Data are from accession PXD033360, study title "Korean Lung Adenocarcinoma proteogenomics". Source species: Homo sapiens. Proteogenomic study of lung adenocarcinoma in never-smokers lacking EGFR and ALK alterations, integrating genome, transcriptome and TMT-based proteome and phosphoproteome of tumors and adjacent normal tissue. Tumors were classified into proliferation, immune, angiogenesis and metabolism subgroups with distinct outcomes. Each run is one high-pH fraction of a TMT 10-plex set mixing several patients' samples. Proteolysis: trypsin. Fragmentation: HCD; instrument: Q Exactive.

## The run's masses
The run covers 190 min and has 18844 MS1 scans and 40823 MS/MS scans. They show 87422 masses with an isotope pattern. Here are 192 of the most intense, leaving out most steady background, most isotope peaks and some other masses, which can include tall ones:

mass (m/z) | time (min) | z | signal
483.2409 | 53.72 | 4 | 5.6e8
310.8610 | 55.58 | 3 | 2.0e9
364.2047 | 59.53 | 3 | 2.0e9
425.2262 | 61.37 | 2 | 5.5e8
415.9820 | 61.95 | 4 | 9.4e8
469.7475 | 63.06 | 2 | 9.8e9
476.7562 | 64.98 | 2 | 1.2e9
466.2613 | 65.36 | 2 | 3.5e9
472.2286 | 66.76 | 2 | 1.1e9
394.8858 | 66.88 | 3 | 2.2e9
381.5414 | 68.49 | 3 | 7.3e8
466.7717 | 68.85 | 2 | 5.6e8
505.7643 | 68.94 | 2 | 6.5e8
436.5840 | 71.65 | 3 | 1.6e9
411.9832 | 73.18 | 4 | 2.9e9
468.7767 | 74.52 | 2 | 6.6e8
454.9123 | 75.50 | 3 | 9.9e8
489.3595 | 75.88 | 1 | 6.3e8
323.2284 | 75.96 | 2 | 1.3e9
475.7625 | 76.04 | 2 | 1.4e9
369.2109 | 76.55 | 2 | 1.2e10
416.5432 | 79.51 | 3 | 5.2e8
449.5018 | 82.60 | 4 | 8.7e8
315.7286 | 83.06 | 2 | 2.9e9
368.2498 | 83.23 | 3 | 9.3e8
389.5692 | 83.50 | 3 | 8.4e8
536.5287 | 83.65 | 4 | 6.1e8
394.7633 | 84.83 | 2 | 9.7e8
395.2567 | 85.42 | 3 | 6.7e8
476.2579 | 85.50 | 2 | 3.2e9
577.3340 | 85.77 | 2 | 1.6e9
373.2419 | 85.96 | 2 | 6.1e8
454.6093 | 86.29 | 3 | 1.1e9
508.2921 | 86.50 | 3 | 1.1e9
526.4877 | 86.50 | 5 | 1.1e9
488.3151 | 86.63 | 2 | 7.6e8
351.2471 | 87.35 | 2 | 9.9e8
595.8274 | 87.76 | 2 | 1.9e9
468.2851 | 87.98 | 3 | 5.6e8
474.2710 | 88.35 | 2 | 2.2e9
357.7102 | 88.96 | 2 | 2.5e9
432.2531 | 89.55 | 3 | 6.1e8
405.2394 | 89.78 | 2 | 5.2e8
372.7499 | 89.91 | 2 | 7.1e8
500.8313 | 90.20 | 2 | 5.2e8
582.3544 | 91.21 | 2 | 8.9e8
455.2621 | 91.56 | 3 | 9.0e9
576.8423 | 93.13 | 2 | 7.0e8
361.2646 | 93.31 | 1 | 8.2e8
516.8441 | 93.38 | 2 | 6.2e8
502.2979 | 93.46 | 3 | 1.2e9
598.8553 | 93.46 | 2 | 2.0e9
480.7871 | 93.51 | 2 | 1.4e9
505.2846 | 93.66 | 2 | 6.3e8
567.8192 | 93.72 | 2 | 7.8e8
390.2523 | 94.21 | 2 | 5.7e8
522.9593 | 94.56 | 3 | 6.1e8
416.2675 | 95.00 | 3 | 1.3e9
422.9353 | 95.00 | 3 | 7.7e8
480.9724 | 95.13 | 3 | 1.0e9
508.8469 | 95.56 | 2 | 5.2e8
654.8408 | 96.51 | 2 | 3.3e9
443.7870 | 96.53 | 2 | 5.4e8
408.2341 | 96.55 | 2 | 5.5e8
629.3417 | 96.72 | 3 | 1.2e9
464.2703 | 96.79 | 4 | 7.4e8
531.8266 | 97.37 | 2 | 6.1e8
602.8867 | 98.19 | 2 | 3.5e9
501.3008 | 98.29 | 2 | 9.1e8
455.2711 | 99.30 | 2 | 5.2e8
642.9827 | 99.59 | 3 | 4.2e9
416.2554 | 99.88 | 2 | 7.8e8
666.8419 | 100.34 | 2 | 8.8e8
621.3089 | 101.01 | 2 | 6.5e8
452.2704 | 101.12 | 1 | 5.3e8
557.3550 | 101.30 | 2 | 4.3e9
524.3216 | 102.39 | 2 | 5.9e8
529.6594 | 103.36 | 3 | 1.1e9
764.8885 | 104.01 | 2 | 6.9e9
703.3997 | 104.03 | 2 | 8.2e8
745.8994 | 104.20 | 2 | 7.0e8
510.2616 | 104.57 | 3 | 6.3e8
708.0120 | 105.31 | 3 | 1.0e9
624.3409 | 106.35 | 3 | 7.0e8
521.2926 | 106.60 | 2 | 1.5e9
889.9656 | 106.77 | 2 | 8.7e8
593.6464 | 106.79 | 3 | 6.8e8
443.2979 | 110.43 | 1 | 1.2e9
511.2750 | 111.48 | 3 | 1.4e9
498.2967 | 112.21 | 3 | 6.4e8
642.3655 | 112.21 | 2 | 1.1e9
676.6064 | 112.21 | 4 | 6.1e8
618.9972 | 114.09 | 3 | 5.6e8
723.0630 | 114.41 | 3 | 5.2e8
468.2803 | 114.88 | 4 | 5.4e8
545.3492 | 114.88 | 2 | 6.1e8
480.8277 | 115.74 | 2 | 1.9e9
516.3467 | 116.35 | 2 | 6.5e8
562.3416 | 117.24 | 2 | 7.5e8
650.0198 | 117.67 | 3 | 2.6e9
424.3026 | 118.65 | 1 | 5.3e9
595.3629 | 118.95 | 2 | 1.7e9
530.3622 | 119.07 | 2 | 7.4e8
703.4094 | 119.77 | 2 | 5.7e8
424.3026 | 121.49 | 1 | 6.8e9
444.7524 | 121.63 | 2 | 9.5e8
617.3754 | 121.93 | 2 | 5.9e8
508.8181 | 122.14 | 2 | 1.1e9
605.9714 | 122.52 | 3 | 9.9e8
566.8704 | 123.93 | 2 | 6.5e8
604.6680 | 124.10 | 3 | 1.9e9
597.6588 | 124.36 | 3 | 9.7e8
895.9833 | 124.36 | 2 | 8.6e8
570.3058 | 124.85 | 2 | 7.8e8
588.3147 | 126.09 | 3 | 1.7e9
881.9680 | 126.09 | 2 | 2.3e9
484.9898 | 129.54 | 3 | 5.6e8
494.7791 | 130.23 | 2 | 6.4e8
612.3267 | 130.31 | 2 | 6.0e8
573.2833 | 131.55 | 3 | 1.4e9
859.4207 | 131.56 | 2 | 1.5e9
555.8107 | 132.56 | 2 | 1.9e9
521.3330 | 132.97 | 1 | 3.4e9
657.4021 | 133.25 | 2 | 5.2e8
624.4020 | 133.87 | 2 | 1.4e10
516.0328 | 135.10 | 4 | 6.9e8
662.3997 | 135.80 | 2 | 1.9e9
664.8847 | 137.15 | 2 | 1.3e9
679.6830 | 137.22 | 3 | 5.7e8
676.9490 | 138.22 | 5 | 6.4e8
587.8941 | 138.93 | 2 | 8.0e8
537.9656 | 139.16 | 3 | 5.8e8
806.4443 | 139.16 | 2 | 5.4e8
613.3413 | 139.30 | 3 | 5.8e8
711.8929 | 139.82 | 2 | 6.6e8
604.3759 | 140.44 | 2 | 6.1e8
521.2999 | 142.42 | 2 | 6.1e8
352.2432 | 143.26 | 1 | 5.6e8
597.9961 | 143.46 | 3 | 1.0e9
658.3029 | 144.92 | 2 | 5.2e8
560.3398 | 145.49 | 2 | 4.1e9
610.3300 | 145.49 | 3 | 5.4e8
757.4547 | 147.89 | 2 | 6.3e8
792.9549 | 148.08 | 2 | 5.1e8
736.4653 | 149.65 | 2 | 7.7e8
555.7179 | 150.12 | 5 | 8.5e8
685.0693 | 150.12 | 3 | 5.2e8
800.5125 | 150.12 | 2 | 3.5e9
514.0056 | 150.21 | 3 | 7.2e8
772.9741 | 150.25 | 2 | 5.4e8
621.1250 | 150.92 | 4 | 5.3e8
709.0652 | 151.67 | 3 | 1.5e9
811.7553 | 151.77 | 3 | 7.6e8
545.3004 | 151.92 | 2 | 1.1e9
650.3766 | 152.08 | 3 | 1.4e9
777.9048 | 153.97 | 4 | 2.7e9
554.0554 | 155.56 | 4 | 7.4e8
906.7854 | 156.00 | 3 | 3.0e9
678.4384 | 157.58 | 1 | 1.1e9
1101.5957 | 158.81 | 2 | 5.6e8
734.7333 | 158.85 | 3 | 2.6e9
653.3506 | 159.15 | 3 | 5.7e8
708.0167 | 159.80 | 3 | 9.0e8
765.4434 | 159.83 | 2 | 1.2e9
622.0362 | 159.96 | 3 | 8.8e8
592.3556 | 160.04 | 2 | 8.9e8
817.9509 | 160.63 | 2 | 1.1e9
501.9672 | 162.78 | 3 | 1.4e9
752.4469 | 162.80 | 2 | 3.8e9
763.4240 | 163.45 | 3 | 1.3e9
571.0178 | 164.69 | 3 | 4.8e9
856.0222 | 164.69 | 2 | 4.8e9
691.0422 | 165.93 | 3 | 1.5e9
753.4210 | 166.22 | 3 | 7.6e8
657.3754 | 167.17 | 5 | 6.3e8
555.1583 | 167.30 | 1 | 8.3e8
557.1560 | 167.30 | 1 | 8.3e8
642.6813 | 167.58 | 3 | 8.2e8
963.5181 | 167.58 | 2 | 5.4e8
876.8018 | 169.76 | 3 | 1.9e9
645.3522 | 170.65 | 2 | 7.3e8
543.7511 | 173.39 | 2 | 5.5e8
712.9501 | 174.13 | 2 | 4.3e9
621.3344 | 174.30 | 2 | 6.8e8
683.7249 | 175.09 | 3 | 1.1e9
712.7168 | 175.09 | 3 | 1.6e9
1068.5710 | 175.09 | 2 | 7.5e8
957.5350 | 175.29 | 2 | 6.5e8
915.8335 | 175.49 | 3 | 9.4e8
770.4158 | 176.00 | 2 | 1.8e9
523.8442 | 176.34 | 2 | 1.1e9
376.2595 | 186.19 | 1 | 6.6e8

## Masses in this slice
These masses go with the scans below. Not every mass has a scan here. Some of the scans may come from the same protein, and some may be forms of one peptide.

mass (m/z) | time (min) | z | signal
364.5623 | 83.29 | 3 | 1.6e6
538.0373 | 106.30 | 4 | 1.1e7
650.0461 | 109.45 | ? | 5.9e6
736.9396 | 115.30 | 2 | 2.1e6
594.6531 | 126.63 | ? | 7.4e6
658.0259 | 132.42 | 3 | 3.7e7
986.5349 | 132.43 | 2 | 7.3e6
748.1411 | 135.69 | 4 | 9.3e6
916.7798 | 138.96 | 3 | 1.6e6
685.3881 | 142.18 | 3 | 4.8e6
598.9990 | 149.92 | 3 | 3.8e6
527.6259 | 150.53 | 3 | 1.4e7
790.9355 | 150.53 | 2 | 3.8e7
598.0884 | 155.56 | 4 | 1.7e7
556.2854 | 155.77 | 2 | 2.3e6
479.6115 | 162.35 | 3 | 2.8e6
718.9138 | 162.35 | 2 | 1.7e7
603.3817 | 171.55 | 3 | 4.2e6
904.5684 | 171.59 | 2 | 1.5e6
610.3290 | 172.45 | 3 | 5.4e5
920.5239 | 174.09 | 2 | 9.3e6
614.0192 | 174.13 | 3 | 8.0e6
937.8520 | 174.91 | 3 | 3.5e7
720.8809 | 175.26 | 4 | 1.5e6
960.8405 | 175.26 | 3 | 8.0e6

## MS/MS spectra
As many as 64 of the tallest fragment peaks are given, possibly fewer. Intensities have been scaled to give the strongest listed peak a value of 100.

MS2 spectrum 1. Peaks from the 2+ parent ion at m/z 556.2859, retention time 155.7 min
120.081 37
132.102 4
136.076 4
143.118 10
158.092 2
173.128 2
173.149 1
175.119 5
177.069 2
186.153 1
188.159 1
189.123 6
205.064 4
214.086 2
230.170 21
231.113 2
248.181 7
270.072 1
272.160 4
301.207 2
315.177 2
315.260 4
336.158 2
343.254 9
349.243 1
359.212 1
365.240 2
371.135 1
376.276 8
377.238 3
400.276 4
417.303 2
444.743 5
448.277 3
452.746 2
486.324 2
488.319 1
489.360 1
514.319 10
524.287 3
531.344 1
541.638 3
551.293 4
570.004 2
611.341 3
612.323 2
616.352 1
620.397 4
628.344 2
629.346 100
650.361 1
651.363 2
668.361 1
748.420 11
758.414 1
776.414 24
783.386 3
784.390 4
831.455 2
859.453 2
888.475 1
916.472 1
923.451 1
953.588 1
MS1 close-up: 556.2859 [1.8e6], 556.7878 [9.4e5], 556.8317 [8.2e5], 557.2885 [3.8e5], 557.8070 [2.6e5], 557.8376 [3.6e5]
Annotation: immonium F (120.081) | y1 (132.102) | internal M[Oxidation]G-CO (177.069) | y2 (189.123) | internal M[Oxidation]G (205.064) | intact tag (230.170) | y3-CH4SO (272.160) | a1 (315.260) | y3 (336.158) | b1 (343.254) | b2 (400.276) | a3 (486.324) | b3 (514.319) | precursor-CH4SO^2+ (524.287) | b4-H2O (611.341) | b4-NH3 (612.323) | b4 (629.346) | a5 (748.420) | b5 (776.414) | b6-CH4SO (859.453) | b7-CH4SO (916.472) | b6 (923.451)
Possible identities:
1. [TMT6plex]-LGNDFM[Oxidation]GI (confidence 99%)
Protein: Glyoxalase domain-containing protein 4 (GLOD4, Q9HC38)

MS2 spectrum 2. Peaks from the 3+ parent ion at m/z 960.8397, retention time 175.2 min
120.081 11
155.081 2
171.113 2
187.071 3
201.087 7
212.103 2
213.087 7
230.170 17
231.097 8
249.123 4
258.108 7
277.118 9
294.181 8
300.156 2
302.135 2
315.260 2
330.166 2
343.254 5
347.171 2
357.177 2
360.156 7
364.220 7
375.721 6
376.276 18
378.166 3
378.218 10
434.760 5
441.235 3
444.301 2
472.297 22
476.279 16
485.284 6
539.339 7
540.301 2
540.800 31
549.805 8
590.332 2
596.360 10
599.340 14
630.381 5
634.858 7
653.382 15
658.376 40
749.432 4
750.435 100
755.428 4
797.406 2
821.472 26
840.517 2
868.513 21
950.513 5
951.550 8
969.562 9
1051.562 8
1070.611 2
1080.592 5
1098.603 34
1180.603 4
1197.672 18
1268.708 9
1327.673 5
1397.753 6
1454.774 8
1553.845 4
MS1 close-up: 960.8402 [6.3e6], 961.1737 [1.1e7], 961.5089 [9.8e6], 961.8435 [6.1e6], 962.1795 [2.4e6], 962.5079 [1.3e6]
Annotation: immonium F (120.081) | internal PG (155.081) | internal VA (171.113) | internal EG (187.071) | internal AE (201.087) | internal PGG (212.103) | internal TE-H2O (213.087) | intact tag (230.170) | internal TE (231.097) | internal FE-CO (249.123) | internal AEG (258.108) | internal FE (277.118) | internal EVA (300.156) | internal TEA (302.135) | a1 (315.260) | internal TEV (330.166) | b1 (343.254) | internal VAEG (357.177) | internal FET-H2O (360.156) | y5^2+ (375.721) | y1 (376.276) | internal FET (378.166) | internal PLTE (441.235) | a2 (444.301) | b2 (472.297) | y2 (539.339) | internal PLTEV (540.301) | y3 (596.360) | a3 (630.381) | y4 (653.382) | b3 (658.376) | y5 (750.435) | b4 (755.428) | y6 (821.472) | a5 (840.517) | b5 (868.513) | y7 (950.513) | b6-H2O (951.550) | b6 (969.562) | y8 (1051.562) | a7 (1070.611) | b7-H2O (1080.592) | b7 (1098.603) | y9 (1180.603) | b8 (1197.672) | b9 (1268.708) | y10 (1327.673) | b10 (1397.753) | b11 (1454.774) | b12 (1553.845)
Possible identities:
1. [TMT6plex]-LEWPLTEVAEGVFETEAPGGYK[TMT6plex] (confidence 99%)
Protein: Glyoxalase domain-containing protein 4 (GLOD4, Q9HC38)

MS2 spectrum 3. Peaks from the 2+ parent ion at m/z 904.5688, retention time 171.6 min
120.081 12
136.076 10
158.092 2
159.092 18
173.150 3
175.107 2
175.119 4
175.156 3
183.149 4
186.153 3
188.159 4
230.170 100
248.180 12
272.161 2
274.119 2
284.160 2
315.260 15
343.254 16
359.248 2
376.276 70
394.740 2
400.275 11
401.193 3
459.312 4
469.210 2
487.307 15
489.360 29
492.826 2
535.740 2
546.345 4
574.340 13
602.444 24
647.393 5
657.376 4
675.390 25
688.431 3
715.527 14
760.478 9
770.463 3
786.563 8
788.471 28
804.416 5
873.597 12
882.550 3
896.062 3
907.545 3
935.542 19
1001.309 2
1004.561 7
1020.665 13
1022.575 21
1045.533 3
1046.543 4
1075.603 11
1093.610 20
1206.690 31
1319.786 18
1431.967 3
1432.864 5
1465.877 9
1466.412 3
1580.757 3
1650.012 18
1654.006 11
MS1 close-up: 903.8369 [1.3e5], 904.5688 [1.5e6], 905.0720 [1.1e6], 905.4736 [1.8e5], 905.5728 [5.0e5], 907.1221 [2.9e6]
Annotation: immonium F (120.081) | intact tag (230.170) | internal SAL (272.161) | a1 (315.260) | b1 (343.254) | y1-NH3 (359.248) | y1 (376.276) | b2 (400.275) | a3 (459.312) | b3 (487.307) | y2 (489.360) | a4 (546.345) | b4 (574.340) | y3 (602.444) | a5 (647.393) | b5-H2O (657.376) | b5 (675.390) | y4 (715.527) | a6 (760.478) | b6-H2O (770.463) | y5 (786.563) | b6 (788.471) | y6 (873.597) | precursor-NH3^2+ (896.062) | a7 (907.545) | b7 (935.542) | b8-H2O (1004.561) | y7 (1020.665) | b8 (1022.575) | b9-H2O (1075.603) | b9 (1093.610) | b10 (1206.690) | b11 (1319.786) | b12 (1432.864) | y12 (1465.877)
Possible identities:
1. [TMT6plex]-IGSSTLFSALLIK[TMT6plex] (confidence 99%)
Protein: X-ray repair cross-complementing protein 6 (XRCC6, P12956)

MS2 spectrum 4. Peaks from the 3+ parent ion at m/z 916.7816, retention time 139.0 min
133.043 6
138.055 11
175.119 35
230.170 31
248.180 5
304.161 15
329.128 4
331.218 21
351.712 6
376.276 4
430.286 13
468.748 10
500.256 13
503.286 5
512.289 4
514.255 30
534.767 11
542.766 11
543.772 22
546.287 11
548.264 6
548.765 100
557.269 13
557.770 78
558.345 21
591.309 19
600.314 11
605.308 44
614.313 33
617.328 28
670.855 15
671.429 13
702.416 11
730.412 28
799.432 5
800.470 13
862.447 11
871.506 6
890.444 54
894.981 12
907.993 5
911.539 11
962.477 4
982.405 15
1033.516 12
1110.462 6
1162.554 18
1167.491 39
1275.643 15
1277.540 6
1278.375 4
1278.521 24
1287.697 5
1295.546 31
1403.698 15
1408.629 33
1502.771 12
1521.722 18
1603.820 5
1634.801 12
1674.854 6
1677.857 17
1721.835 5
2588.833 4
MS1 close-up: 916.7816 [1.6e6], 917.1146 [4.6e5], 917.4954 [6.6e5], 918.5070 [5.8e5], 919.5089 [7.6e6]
Annotation: immonium C(cam) (133.043) | y1 (175.119) | intact tag (230.170) | b2 (503.286) | b6^2+ (514.255) | b7-H2O^2+ (548.765) | b7^2+ (557.770) | b8-H2O^2+ (605.308) | b8^2+ (614.313) | b3 (617.328) | b9^2+ (670.855) | a4 (702.416) | b4 (730.412) | a5 (862.447) | b5 (890.444) | y8 (982.405) | y9 (1110.462) | y10 (1167.491) | y11-H2O (1277.540) | y11-NH3 (1278.521) | y11 (1295.546) | y12 (1408.629) | y13 (1521.722) | y14 (1634.801) | y15 (1721.835)
Possible identities:
1. [TMT6plex]-IC[Carbamidomethyl]NIC[Carbamidomethyl]HSLLIQGQSC[Carbamidomethyl]ETC[Carbamidomethyl]GIR (confidence 99%)
Protein: Non-structural maintenance of chromosomes element 1 homolog (NSMCE1, Q8WV22)

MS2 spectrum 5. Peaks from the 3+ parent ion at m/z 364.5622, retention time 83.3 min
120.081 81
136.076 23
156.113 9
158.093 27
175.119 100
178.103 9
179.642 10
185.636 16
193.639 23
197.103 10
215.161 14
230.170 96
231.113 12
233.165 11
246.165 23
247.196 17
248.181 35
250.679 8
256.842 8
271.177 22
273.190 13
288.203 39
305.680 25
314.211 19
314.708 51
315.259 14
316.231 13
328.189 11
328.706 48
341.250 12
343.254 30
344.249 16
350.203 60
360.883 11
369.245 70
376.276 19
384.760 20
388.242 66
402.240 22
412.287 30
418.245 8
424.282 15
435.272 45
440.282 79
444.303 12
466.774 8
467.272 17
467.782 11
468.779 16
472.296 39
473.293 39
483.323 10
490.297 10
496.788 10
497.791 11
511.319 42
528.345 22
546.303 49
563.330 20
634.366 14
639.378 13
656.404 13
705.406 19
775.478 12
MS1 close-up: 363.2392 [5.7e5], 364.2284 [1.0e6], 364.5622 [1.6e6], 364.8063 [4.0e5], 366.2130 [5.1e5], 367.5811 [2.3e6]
Annotation: immonium F (120.081) | y1-NH3 (158.093) | y1 (175.119) | b1^2+ (193.639) | intact tag (230.170) | y2-NH3 (271.177) | y2 (288.203) | b4^2+ (328.706) | b5^2+ (402.240) | y3-NH3 (418.245) | y3 (435.272) | b2-NH3 (440.282) | b3-NH3 (511.319) | b3 (528.345) | y4-NH3 (546.303) | y4 (563.330) | y5 (634.366) | b4-NH3 (639.378) | b4 (656.404) | y6 (705.406)
Possible identities:
1. [TMT6plex]-RAAQFLR as its M+1 isotope (confidence 99%)
Protein: Cytoplasmic FMR1-interacting protein 1 (CYFIP1, Q7L576) (or a close relative)

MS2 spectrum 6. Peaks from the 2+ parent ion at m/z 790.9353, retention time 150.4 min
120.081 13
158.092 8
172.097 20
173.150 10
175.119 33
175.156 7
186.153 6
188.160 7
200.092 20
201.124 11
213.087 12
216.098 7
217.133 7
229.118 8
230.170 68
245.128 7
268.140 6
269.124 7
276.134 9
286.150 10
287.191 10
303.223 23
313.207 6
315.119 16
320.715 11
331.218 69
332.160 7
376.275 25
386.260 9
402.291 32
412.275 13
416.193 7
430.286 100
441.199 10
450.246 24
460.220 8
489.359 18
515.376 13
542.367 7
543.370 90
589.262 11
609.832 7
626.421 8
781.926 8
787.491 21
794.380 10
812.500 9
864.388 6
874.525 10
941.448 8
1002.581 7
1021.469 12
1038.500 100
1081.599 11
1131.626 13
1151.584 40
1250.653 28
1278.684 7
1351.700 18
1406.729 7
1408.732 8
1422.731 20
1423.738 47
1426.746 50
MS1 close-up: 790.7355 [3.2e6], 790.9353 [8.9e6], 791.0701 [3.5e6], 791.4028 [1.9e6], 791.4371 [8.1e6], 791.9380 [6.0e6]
Annotation: immonium F (120.081) | y1-NH3 (158.092) | y1 (175.119) | internal SQ (216.098) | internal PF-CO (217.133) | intact tag (230.170) | internal PF (245.128) | internal FQ (276.134) | y2-NH3 (286.150) | a1 (303.223) | b1 (331.218) | internal PFS (332.160) | a2 (402.291) | b2-H2O (412.275) | b2 (430.286) | y3 (450.246) | internal PFSQ (460.220) | a3 (515.376) | b3 (543.370) | internal PFSQE (589.262) | precursor-H2O^2+ (781.926) | b5 (787.491) | y6 (794.380) | b6 (874.525) | y7 (941.448) | b7 (1002.581) | y8-NH3 (1021.469) | y8 (1038.500) | b8 (1131.626) | y9 (1151.584) | y10 (1250.653) | b9 (1278.684)
Possible identities:
1. [TMT6plex]-TVLPFSQEFQR (confidence 99%)
Protein: Cytoplasmic FMR1-interacting protein 1 (CYFIP1, Q7L576)

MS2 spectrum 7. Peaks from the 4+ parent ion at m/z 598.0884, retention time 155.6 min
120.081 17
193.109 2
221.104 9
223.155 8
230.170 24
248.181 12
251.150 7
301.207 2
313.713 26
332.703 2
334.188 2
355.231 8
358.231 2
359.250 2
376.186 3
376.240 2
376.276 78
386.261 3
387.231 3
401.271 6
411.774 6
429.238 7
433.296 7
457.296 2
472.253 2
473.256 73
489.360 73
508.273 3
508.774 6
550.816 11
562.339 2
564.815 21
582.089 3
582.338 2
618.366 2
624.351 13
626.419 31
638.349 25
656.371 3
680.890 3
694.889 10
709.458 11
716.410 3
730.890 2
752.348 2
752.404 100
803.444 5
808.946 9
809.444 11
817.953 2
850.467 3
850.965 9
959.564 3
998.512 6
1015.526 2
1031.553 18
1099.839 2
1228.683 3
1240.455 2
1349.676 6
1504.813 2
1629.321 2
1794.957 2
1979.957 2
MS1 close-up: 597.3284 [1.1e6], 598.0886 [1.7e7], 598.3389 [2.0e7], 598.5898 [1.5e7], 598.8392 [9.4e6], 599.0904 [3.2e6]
Annotation: immonium F (120.081) | internal HL-CO (223.155) | intact tag (230.170) | internal HL (251.150) | b1 (301.207) | y3^2+ (313.713) | y4-CH4SO^2+ (355.231) | b2 (358.231) | y1-NH3 (359.250) | internal FLD (376.186) | y1 (376.276) | y4^2+ (387.231) | b6^2+ (429.238) | b3 (473.256) | y2 (489.360) | b8^2+ (508.273) | b9^2+ (564.815) | precursor-CH4SO^4+ (582.089) | precursor-CH4SO^4+ M+1 (582.338) | y3 (626.419) | b10^2+ (638.349) | b11^2+ (694.889) | y4-CH4SO (709.458) | y10^2+ (716.410) | b12^2+ (752.404) | b13^2+ (808.946) | b13^2+ M+1 (809.444) | b8-NH3 (998.512)
Possible identities:
1. [TMT6plex]-AGDLRDTGIFLDLM[Oxidation]HLK[TMT6plex] (confidence 99%)
Protein: X-ray repair cross-complementing protein 6 (XRCC6, P12956)

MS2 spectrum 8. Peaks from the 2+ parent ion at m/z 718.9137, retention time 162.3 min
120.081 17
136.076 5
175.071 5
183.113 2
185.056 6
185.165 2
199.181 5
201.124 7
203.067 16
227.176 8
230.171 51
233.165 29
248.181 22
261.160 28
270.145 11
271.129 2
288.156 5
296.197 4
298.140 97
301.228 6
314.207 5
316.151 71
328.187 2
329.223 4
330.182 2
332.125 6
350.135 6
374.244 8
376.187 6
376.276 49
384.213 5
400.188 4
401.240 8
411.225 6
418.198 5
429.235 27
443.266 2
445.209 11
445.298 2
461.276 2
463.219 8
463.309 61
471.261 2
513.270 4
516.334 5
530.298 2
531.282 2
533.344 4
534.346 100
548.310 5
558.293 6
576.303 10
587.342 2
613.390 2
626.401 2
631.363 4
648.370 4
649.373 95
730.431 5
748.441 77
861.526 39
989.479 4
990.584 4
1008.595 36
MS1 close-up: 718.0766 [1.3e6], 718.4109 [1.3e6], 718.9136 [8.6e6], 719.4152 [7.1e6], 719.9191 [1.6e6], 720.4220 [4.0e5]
Annotation: immonium F (120.081) | a2 (175.071) | internal SL-H2O (183.113) | b2-H2O (185.056) | internal LI-CO (199.181) | internal SL (201.124) | b2 (203.067) | internal LI (227.176) | intact tag (230.171) | internal IF-CO (233.165) | internal IF (261.160) | a3 (288.156) | internal SLI-H2O (296.197) | b3-H2O (298.140) | internal SLI (314.207) | b3 (316.151) | internal LVD (328.187) | internal LIF (374.244) | y1 (376.276) | a4 (401.240) | b4-H2O (411.225) | b4 (429.235) | y2-H2O (445.298) | internal SLIF (461.276) | y2 (463.309) | y3-H2O (516.334) | y3 (534.346) | a5 (548.310) | b5-H2O (558.293) | b5 (576.303) | y4-H2O (631.363) | y4 (649.373) | y5-H2O (730.431) | y5 (748.441) | y6 (861.526) | y7-H2O (990.584) | y7 (1008.595)
Possible identities:
1. DSLIFLVDASK[TMT6plex] (confidence 99%)
Protein: X-ray repair cross-complementing protein 6 (XRCC6, P12956)

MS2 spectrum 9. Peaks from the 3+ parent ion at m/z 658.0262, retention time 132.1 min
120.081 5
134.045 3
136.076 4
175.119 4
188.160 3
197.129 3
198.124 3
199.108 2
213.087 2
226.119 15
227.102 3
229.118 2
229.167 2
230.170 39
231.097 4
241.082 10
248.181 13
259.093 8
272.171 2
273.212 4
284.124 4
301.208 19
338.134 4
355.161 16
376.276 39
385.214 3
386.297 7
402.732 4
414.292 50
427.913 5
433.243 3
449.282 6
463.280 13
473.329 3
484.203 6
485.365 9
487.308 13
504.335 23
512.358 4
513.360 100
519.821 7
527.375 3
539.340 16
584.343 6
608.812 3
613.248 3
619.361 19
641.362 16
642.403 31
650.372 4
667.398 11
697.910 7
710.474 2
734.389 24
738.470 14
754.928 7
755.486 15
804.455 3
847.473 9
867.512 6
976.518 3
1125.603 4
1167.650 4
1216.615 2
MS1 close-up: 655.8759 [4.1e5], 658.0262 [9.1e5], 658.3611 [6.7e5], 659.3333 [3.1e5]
Annotation: internal VP (197.129) | internal PQ-CO (198.124) | internal PQ (226.119) | internal LD (229.118) | intact tag (230.170) | internal EE-CO (231.097) | internal EE-H2O (241.082) | internal EE (259.093) | a1 (273.212) | b1 (301.208) | internal PQE (355.161) | y1 (376.276) | a2 (386.297) | b2 (414.292) | internal PQEE (484.203) | a3 (485.365) | y2-NH3 (487.308) | y2 (504.335) | b3 (513.360) | internal PQEEE (613.248) | y3 (619.361) | a5 (710.474) | y4 (734.389) | b5 (738.470) | y5 (847.473) | b6 (867.512) | y6 (976.518) | b8 (1125.603)
Possible identities:
1. [TMT6plex]-ALVPQEEELDDQK[TMT6plex] (confidence 99%)
Protein: X-ray repair cross-complementing protein 6 (XRCC6, P12956)

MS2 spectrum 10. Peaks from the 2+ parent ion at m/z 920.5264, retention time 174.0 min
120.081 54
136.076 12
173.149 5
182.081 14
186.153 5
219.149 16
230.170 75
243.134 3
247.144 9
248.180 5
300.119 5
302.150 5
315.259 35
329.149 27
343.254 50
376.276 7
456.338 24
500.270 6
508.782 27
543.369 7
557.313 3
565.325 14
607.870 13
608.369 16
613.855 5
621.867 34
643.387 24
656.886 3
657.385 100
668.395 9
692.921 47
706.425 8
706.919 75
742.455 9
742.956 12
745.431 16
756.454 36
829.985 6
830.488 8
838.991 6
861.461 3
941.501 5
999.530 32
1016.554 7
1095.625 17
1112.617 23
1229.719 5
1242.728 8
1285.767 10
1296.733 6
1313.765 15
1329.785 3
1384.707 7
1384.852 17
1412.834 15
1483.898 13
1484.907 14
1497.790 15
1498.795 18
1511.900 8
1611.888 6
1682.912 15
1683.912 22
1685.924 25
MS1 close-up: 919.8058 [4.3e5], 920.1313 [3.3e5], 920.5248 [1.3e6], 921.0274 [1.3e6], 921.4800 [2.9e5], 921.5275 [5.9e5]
Annotation: immonium F (120.081) | immonium Y (136.076) | y1 (182.081) | internal VF-CO (219.149) | intact tag (230.170) | internal VF (247.144) | a1 (315.259) | y2 (329.149) | b1 (343.254) | b2 (456.338) | b7-NH3^2+ (500.270) | b7^2+ (508.782) | b3 (543.369) | b8^2+ (565.325) | b9^2+ (621.867) | b10^2+ (657.385) | b11^2+ (706.919) | b5 (745.431) | b12^2+ (756.454) | b13^2+ (829.985) | b13^2+ M+1 (830.488) | b7-NH3 (999.530) | b7 (1016.554) | y9 (1095.625) | b8-NH3 (1112.617) | b9 (1242.728) | a10 (1285.767) | b10-NH3 (1296.733) | b10 (1313.765) | y12 (1384.707) | b11 (1412.834) | a12 (1483.898) | a12 M+1 (1484.907) | y13 (1497.790) | y13 M+1 (1498.795) | b12 (1511.900)
Possible identities:
1. [TMT6plex]-IISSDRDLLAVVFY (confidence 99%)
Protein: X-ray repair cross-complementing protein 6 (XRCC6, P12956)

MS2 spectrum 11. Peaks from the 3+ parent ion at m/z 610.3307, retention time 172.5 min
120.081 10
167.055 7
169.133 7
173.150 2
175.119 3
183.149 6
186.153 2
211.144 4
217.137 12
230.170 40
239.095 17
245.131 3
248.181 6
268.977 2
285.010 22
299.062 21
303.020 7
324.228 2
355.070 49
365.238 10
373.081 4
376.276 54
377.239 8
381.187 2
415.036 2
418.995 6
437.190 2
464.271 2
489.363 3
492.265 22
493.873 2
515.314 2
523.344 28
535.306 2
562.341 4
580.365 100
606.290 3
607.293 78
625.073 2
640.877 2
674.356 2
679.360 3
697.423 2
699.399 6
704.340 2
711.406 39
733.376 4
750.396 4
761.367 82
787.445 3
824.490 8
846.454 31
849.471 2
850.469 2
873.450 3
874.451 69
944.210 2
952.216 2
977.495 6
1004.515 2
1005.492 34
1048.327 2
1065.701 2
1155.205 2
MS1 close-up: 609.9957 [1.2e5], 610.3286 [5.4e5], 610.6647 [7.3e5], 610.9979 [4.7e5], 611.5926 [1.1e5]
Annotation: immonium F (120.081) | internal LM-CO (217.137) | intact tag (230.170) | internal LM (245.131) | y1 (376.276) | b1 (377.239) | a2 (464.271) | b2 (492.265) | y2 (523.344) | y3 (580.365) | b3 (607.293) | b4 (704.340) | y4 (711.406) | a5 (733.376) | b5 (761.367) | y5 (824.490) | a6 (846.454) | b6 (874.451) | a7 (977.495) | b7 (1005.492)
Possible identities:
1. [TMT6plex]-FDDPGLMLMGFK[TMT6plex] (confidence 99%)
Protein: X-ray repair cross-complementing protein 6 (XRCC6, P12956)

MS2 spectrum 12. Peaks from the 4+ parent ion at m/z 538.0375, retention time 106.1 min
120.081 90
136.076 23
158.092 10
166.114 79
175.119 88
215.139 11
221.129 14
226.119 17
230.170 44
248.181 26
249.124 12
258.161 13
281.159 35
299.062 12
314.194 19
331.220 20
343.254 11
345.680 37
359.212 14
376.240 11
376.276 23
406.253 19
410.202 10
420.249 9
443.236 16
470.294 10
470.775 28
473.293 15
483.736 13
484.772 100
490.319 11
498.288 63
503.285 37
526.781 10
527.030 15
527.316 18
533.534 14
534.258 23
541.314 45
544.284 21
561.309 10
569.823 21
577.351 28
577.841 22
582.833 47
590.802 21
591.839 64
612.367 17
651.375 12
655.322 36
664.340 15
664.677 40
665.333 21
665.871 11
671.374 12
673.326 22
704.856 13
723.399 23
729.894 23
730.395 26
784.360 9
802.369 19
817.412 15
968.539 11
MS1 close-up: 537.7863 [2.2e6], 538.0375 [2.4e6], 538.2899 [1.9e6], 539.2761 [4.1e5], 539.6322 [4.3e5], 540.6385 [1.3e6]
Annotation: immonium F (120.081) | y1-NH3 (158.092) | y2^2+ (166.114) | y1 (175.119) | internal LT (215.139) | internal TF-CO (221.129) | internal PQ (226.119) | intact tag (230.170) | internal TF (249.124) | b2^2+ (258.161) | y4^2+ (281.159) | y2-NH3 (314.194) | y2 (331.220) | y5^2+ (345.680) | b1 (359.212) | y6^2+ (410.202) | b5^2+ (420.249) | y3-NH3 (443.236) | y7^2+ (483.736) | b6^2+ (484.772) | b2-NH3 (498.288) | precursor-NH3^4+ (533.534) | y8^2+ (534.258) | b7^2+ (541.314) | y4-NH3 (544.284) | y4 (561.309) | b8-H2O^2+ (582.833) | y9^2+ (590.802) | b8^2+ (591.839) | b3 (612.367) | y10^2+ (655.322) | y5-NH3 (673.326) | y11^2+ (704.856) | b4-NH3 (723.399) | b10^2+ (729.894) | b10^2+ M+1 (730.395) | y6-NH3 (802.369) | y13^2+ (817.412) | b6 (968.539)
Possible identities:
1. [TMT6plex]-ERPQVELTFEETERR as its M+1 isotope (confidence 99%)
Protein: Large ribosomal subunit protein mL40 (MRPL40, Q9NQ50)

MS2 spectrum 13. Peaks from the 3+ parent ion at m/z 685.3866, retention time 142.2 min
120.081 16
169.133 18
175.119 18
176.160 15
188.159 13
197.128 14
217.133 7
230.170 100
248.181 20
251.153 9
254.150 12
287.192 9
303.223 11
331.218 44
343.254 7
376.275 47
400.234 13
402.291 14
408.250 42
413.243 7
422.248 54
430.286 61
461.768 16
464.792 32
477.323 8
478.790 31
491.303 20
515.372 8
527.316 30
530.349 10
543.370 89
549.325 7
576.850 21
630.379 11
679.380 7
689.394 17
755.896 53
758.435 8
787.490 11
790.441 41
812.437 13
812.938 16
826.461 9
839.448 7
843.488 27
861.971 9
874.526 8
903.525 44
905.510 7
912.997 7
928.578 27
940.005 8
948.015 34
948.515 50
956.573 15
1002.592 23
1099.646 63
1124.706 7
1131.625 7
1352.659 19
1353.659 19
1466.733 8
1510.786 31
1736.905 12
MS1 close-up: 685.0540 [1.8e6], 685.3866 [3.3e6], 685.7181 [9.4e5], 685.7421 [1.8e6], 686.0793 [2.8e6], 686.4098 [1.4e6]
Annotation: immonium F (120.081) | intact tag (230.170) | a1 (303.223) | b1 (331.218) | y1 (376.275) | a2 (402.291) | b2 (430.286) | y5^2+ (461.768) | y2 (491.303) | a3 (515.372) | b3 (543.370) | y3-NH3 (630.379) | precursor-NH3^3+ (679.380) | y10^2+ (755.896) | y4-NH3 (758.435) | b5 (787.490) | y11^2+ (812.437) | y11^2+ M+1 (812.938) | b12^2+ (839.448) | y12^2+ (861.971) | b6 (874.526) | y5-NH3 (905.510) | b8 (1131.625) | y10 (1510.786)
Possible identities:
1. [TMT6plex]-TVLPFSQEFQRDK[TMT6plex] as its M+1 isotope (confidence 99%)
Protein: Cytoplasmic FMR1-interacting protein 1 (CYFIP1, Q7L576)

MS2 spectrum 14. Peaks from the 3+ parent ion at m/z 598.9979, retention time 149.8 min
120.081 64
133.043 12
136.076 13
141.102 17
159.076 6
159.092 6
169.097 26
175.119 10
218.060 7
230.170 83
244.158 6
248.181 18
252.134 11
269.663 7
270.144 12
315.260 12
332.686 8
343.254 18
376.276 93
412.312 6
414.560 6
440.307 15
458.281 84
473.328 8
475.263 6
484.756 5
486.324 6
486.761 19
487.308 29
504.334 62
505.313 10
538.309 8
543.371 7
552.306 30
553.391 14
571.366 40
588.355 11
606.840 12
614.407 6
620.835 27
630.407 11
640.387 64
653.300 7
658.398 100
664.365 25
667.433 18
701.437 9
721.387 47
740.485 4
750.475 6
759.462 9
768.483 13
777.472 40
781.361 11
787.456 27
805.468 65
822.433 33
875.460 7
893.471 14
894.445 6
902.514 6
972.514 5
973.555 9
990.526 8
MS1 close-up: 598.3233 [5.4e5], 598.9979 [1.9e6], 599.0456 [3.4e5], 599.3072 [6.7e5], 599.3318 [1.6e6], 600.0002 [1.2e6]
Annotation: immonium F (120.081) | immonium C(cam) (133.043) | internal PA-CO (141.102) | internal TG (159.076) | internal PA (169.097) | internal GC[Carbamidomethyl] (218.060) | intact tag (230.170) | y2-NH3^2+ (244.158) | internal PAT-H2O (252.134) | internal PAT (270.144) | a1 (315.260) | y3^2+ (332.686) | b1 (343.254) | y1 (376.276) | b2 (458.281) | y2-H2O (486.324) | y7-H2O^2+ (486.761) | y2-NH3 (487.308) | y2 (504.334) | a3 (543.371) | b3 (571.366) | a4 (630.407) | b4-H2O (640.387) | b4 (658.398) | y3 (664.365) | y4 (721.387) | a5 (777.472) | b5-H2O (787.456) | b5 (805.468) | y5 (822.433) | y6-H2O (875.460) | y6 (893.471) | b6 (902.514) | y7-H2O (972.514) | b7 (973.555) | y7 (990.526)
Possible identities:
1. [TMT6plex]-LN[Deamidated]ISFPATGC[Carbamidomethyl]QK[TMT6plex] (confidence 99%)
Protein: Small ribosomal subunit protein eS6 (RPS6, P62753)

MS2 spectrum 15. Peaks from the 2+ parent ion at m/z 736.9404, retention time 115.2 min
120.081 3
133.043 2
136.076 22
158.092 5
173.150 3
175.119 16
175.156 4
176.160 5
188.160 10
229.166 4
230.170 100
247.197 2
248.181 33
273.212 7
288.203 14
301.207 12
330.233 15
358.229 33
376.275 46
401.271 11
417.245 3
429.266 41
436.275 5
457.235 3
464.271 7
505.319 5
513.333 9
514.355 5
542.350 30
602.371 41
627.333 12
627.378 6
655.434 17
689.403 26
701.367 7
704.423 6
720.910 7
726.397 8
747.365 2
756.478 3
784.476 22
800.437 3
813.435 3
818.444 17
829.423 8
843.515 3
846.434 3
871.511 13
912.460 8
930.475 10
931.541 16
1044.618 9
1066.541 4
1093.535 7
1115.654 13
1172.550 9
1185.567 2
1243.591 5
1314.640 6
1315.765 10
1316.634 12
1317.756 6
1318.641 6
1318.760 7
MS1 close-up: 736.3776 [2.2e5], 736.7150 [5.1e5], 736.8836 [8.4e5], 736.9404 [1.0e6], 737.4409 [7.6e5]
Annotation: intact tag (230.170) | a1 (330.233) | b1 (358.229) | y1 (376.275) | a2 (401.271) | b2 (429.266) | y2 (505.319) | a3 (514.355) | b3 (542.350) | y3 (602.371) | b4 (655.434) | y4 (689.403) | a5 (756.478) | b5 (784.476) | y5-H2O (800.437) | y5 (818.444) | a6 (843.515) | b6 (871.511) | y7 (1044.618) | y8 (1115.654)
Possible identities:
1. [TMT6plex]-QAILESPEK[TMT6plex] (confidence 99%)
Protein: Forkhead box protein P1 (FOXP1, Q9H334)

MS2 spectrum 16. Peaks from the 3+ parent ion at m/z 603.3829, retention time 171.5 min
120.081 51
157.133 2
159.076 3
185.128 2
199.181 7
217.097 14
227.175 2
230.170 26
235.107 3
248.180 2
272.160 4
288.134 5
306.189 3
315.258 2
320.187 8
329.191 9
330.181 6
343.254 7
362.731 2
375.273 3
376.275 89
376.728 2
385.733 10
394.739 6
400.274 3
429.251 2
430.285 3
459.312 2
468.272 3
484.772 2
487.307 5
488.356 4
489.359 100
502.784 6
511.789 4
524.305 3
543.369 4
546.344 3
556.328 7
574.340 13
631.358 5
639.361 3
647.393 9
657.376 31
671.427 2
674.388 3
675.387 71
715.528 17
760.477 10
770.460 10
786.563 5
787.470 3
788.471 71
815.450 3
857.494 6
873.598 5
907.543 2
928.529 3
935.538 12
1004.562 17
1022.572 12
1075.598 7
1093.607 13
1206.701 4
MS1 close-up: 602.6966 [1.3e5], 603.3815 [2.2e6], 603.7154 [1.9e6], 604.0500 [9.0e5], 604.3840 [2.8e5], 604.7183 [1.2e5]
Same neutral mass as scan 3, at another charge and at about the same time. The peaks in common include scan 3's b8, b9, b10, y1, y2, y4, y5 and y6.
Annotation: immonium F (120.081) | internal AL-CO (157.133) | internal SA (159.076) | internal AL (185.128) | internal LL-CO (199.181) | internal FS-H2O (217.097) | internal LL (227.175) | intact tag (230.170) | internal FS (235.107) | internal SAL (272.160) | a1 (315.258) | b1 (343.254) | y1 (376.275) | b2 (400.274) | a3 (459.312) | b3 (487.307) | y2 (489.359) | a4 (546.344) | b4-H2O (556.328) | b4 (574.340) | a5 (647.393) | b5-H2O (657.376) | b5 (675.387) | y4 (715.528) | a6 (760.477) | b6-H2O (770.460) | y5 (786.563) | b6 (788.471) | y6 (873.598) | a7 (907.543) | b7 (935.538) | b8-H2O (1004.562) | b8 (1022.572) | b9-H2O (1075.598) | b9 (1093.607) | b10 (1206.701)
Possible identities:
1. [TMT6plex]-IGSSTLFSALLIK[TMT6plex] (confidence 99%)
Protein: X-ray repair cross-complementing protein 6 (XRCC6, P12956)

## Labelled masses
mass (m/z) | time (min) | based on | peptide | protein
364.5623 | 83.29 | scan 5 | [TMT6plex]-RAAQFLR as its M+1 isotope | CYFIP1 (or a close relative)
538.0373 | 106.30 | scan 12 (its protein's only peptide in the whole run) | [TMT6plex]-ERPQVELTFEETERR as its M+1 isotope | MRPL40 (rests on one peptide)
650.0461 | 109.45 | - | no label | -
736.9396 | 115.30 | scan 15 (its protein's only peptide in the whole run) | [TMT6plex]-QAILESPEK[TMT6plex] | FOXP1 (rests on one peptide)
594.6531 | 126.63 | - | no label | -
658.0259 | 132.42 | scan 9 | [TMT6plex]-ALVPQEEELDDQK[TMT6plex] | XRCC6
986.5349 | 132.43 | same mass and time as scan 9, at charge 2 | [TMT6plex]-ALVPQEEELDDQK[TMT6plex] | XRCC6
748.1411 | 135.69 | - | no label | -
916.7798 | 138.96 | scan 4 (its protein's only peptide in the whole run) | [TMT6plex]-IC[Carbamidomethyl]NIC[Carbamidomethyl]HSLLIQGQSC[Carbamidomethyl]ETC[Carbamidomethyl]GIR | NSMCE1 (rests on one peptide)
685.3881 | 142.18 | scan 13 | [TMT6plex]-TVLPFSQEFQRDK[TMT6plex] as its M+1 isotope | CYFIP1
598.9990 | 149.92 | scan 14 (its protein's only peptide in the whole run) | [TMT6plex]-LN[Deamidated]ISFPATGC[Carbamidomethyl]QK[TMT6plex] | RPS6 (rests on one peptide)
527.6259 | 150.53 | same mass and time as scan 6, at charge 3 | [TMT6plex]-TVLPFSQEFQR | CYFIP1
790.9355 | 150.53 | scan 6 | [TMT6plex]-TVLPFSQEFQR | CYFIP1
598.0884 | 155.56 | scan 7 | [TMT6plex]-AGDLRDTGIFLDLM[Oxidation]HLK[TMT6plex] | XRCC6
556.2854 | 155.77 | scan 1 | [TMT6plex]-LGNDFM[Oxidation]GI | GLOD4
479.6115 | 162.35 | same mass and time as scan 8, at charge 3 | DSLIFLVDASK[TMT6plex] | XRCC6
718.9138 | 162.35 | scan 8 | DSLIFLVDASK[TMT6plex] | XRCC6
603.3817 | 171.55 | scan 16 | [TMT6plex]-IGSSTLFSALLIK[TMT6plex] | XRCC6
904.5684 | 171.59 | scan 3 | [TMT6plex]-IGSSTLFSALLIK[TMT6plex] | XRCC6
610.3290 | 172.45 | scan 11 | [TMT6plex]-FDDPGLMLMGFK[TMT6plex] | XRCC6
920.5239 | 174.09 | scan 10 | [TMT6plex]-IISSDRDLLAVVFY | XRCC6
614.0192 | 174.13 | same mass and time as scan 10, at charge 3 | [TMT6plex]-IISSDRDLLAVVFY | XRCC6
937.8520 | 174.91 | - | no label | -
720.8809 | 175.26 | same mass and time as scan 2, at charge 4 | [TMT6plex]-LEWPLTEVAEGVFETEAPGGYK[TMT6plex] | GLOD4
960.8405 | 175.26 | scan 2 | [TMT6plex]-LEWPLTEVAEGVFETEAPGGYK[TMT6plex] | GLOD4

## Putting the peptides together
- Scans 1 and 2: 2 peptides of Glyoxalase domain-containing protein 4 (GLOD4, Q9HC38). These scans cover residues 97-104 and 118-139 of its 313 residues.
- Scans 3, 7, 8, 9, 10, 11 and 16: 6 peptides of X-ray repair cross-complementing protein 6 (XRCC6, P12956). These scans cover residues 36-46, 75-88, 190-206, 340-351, 376-388 and 412-424 of its 609 residues.
- Scans 5, 6 and 13: 3 peptides of Cytoplasmic FMR1-interacting protein 1 (CYFIP1, Q7L576). These scans cover residues 190-196 and 867-879 of its 1253 residues. 1 of the peptides could also come from a close relative.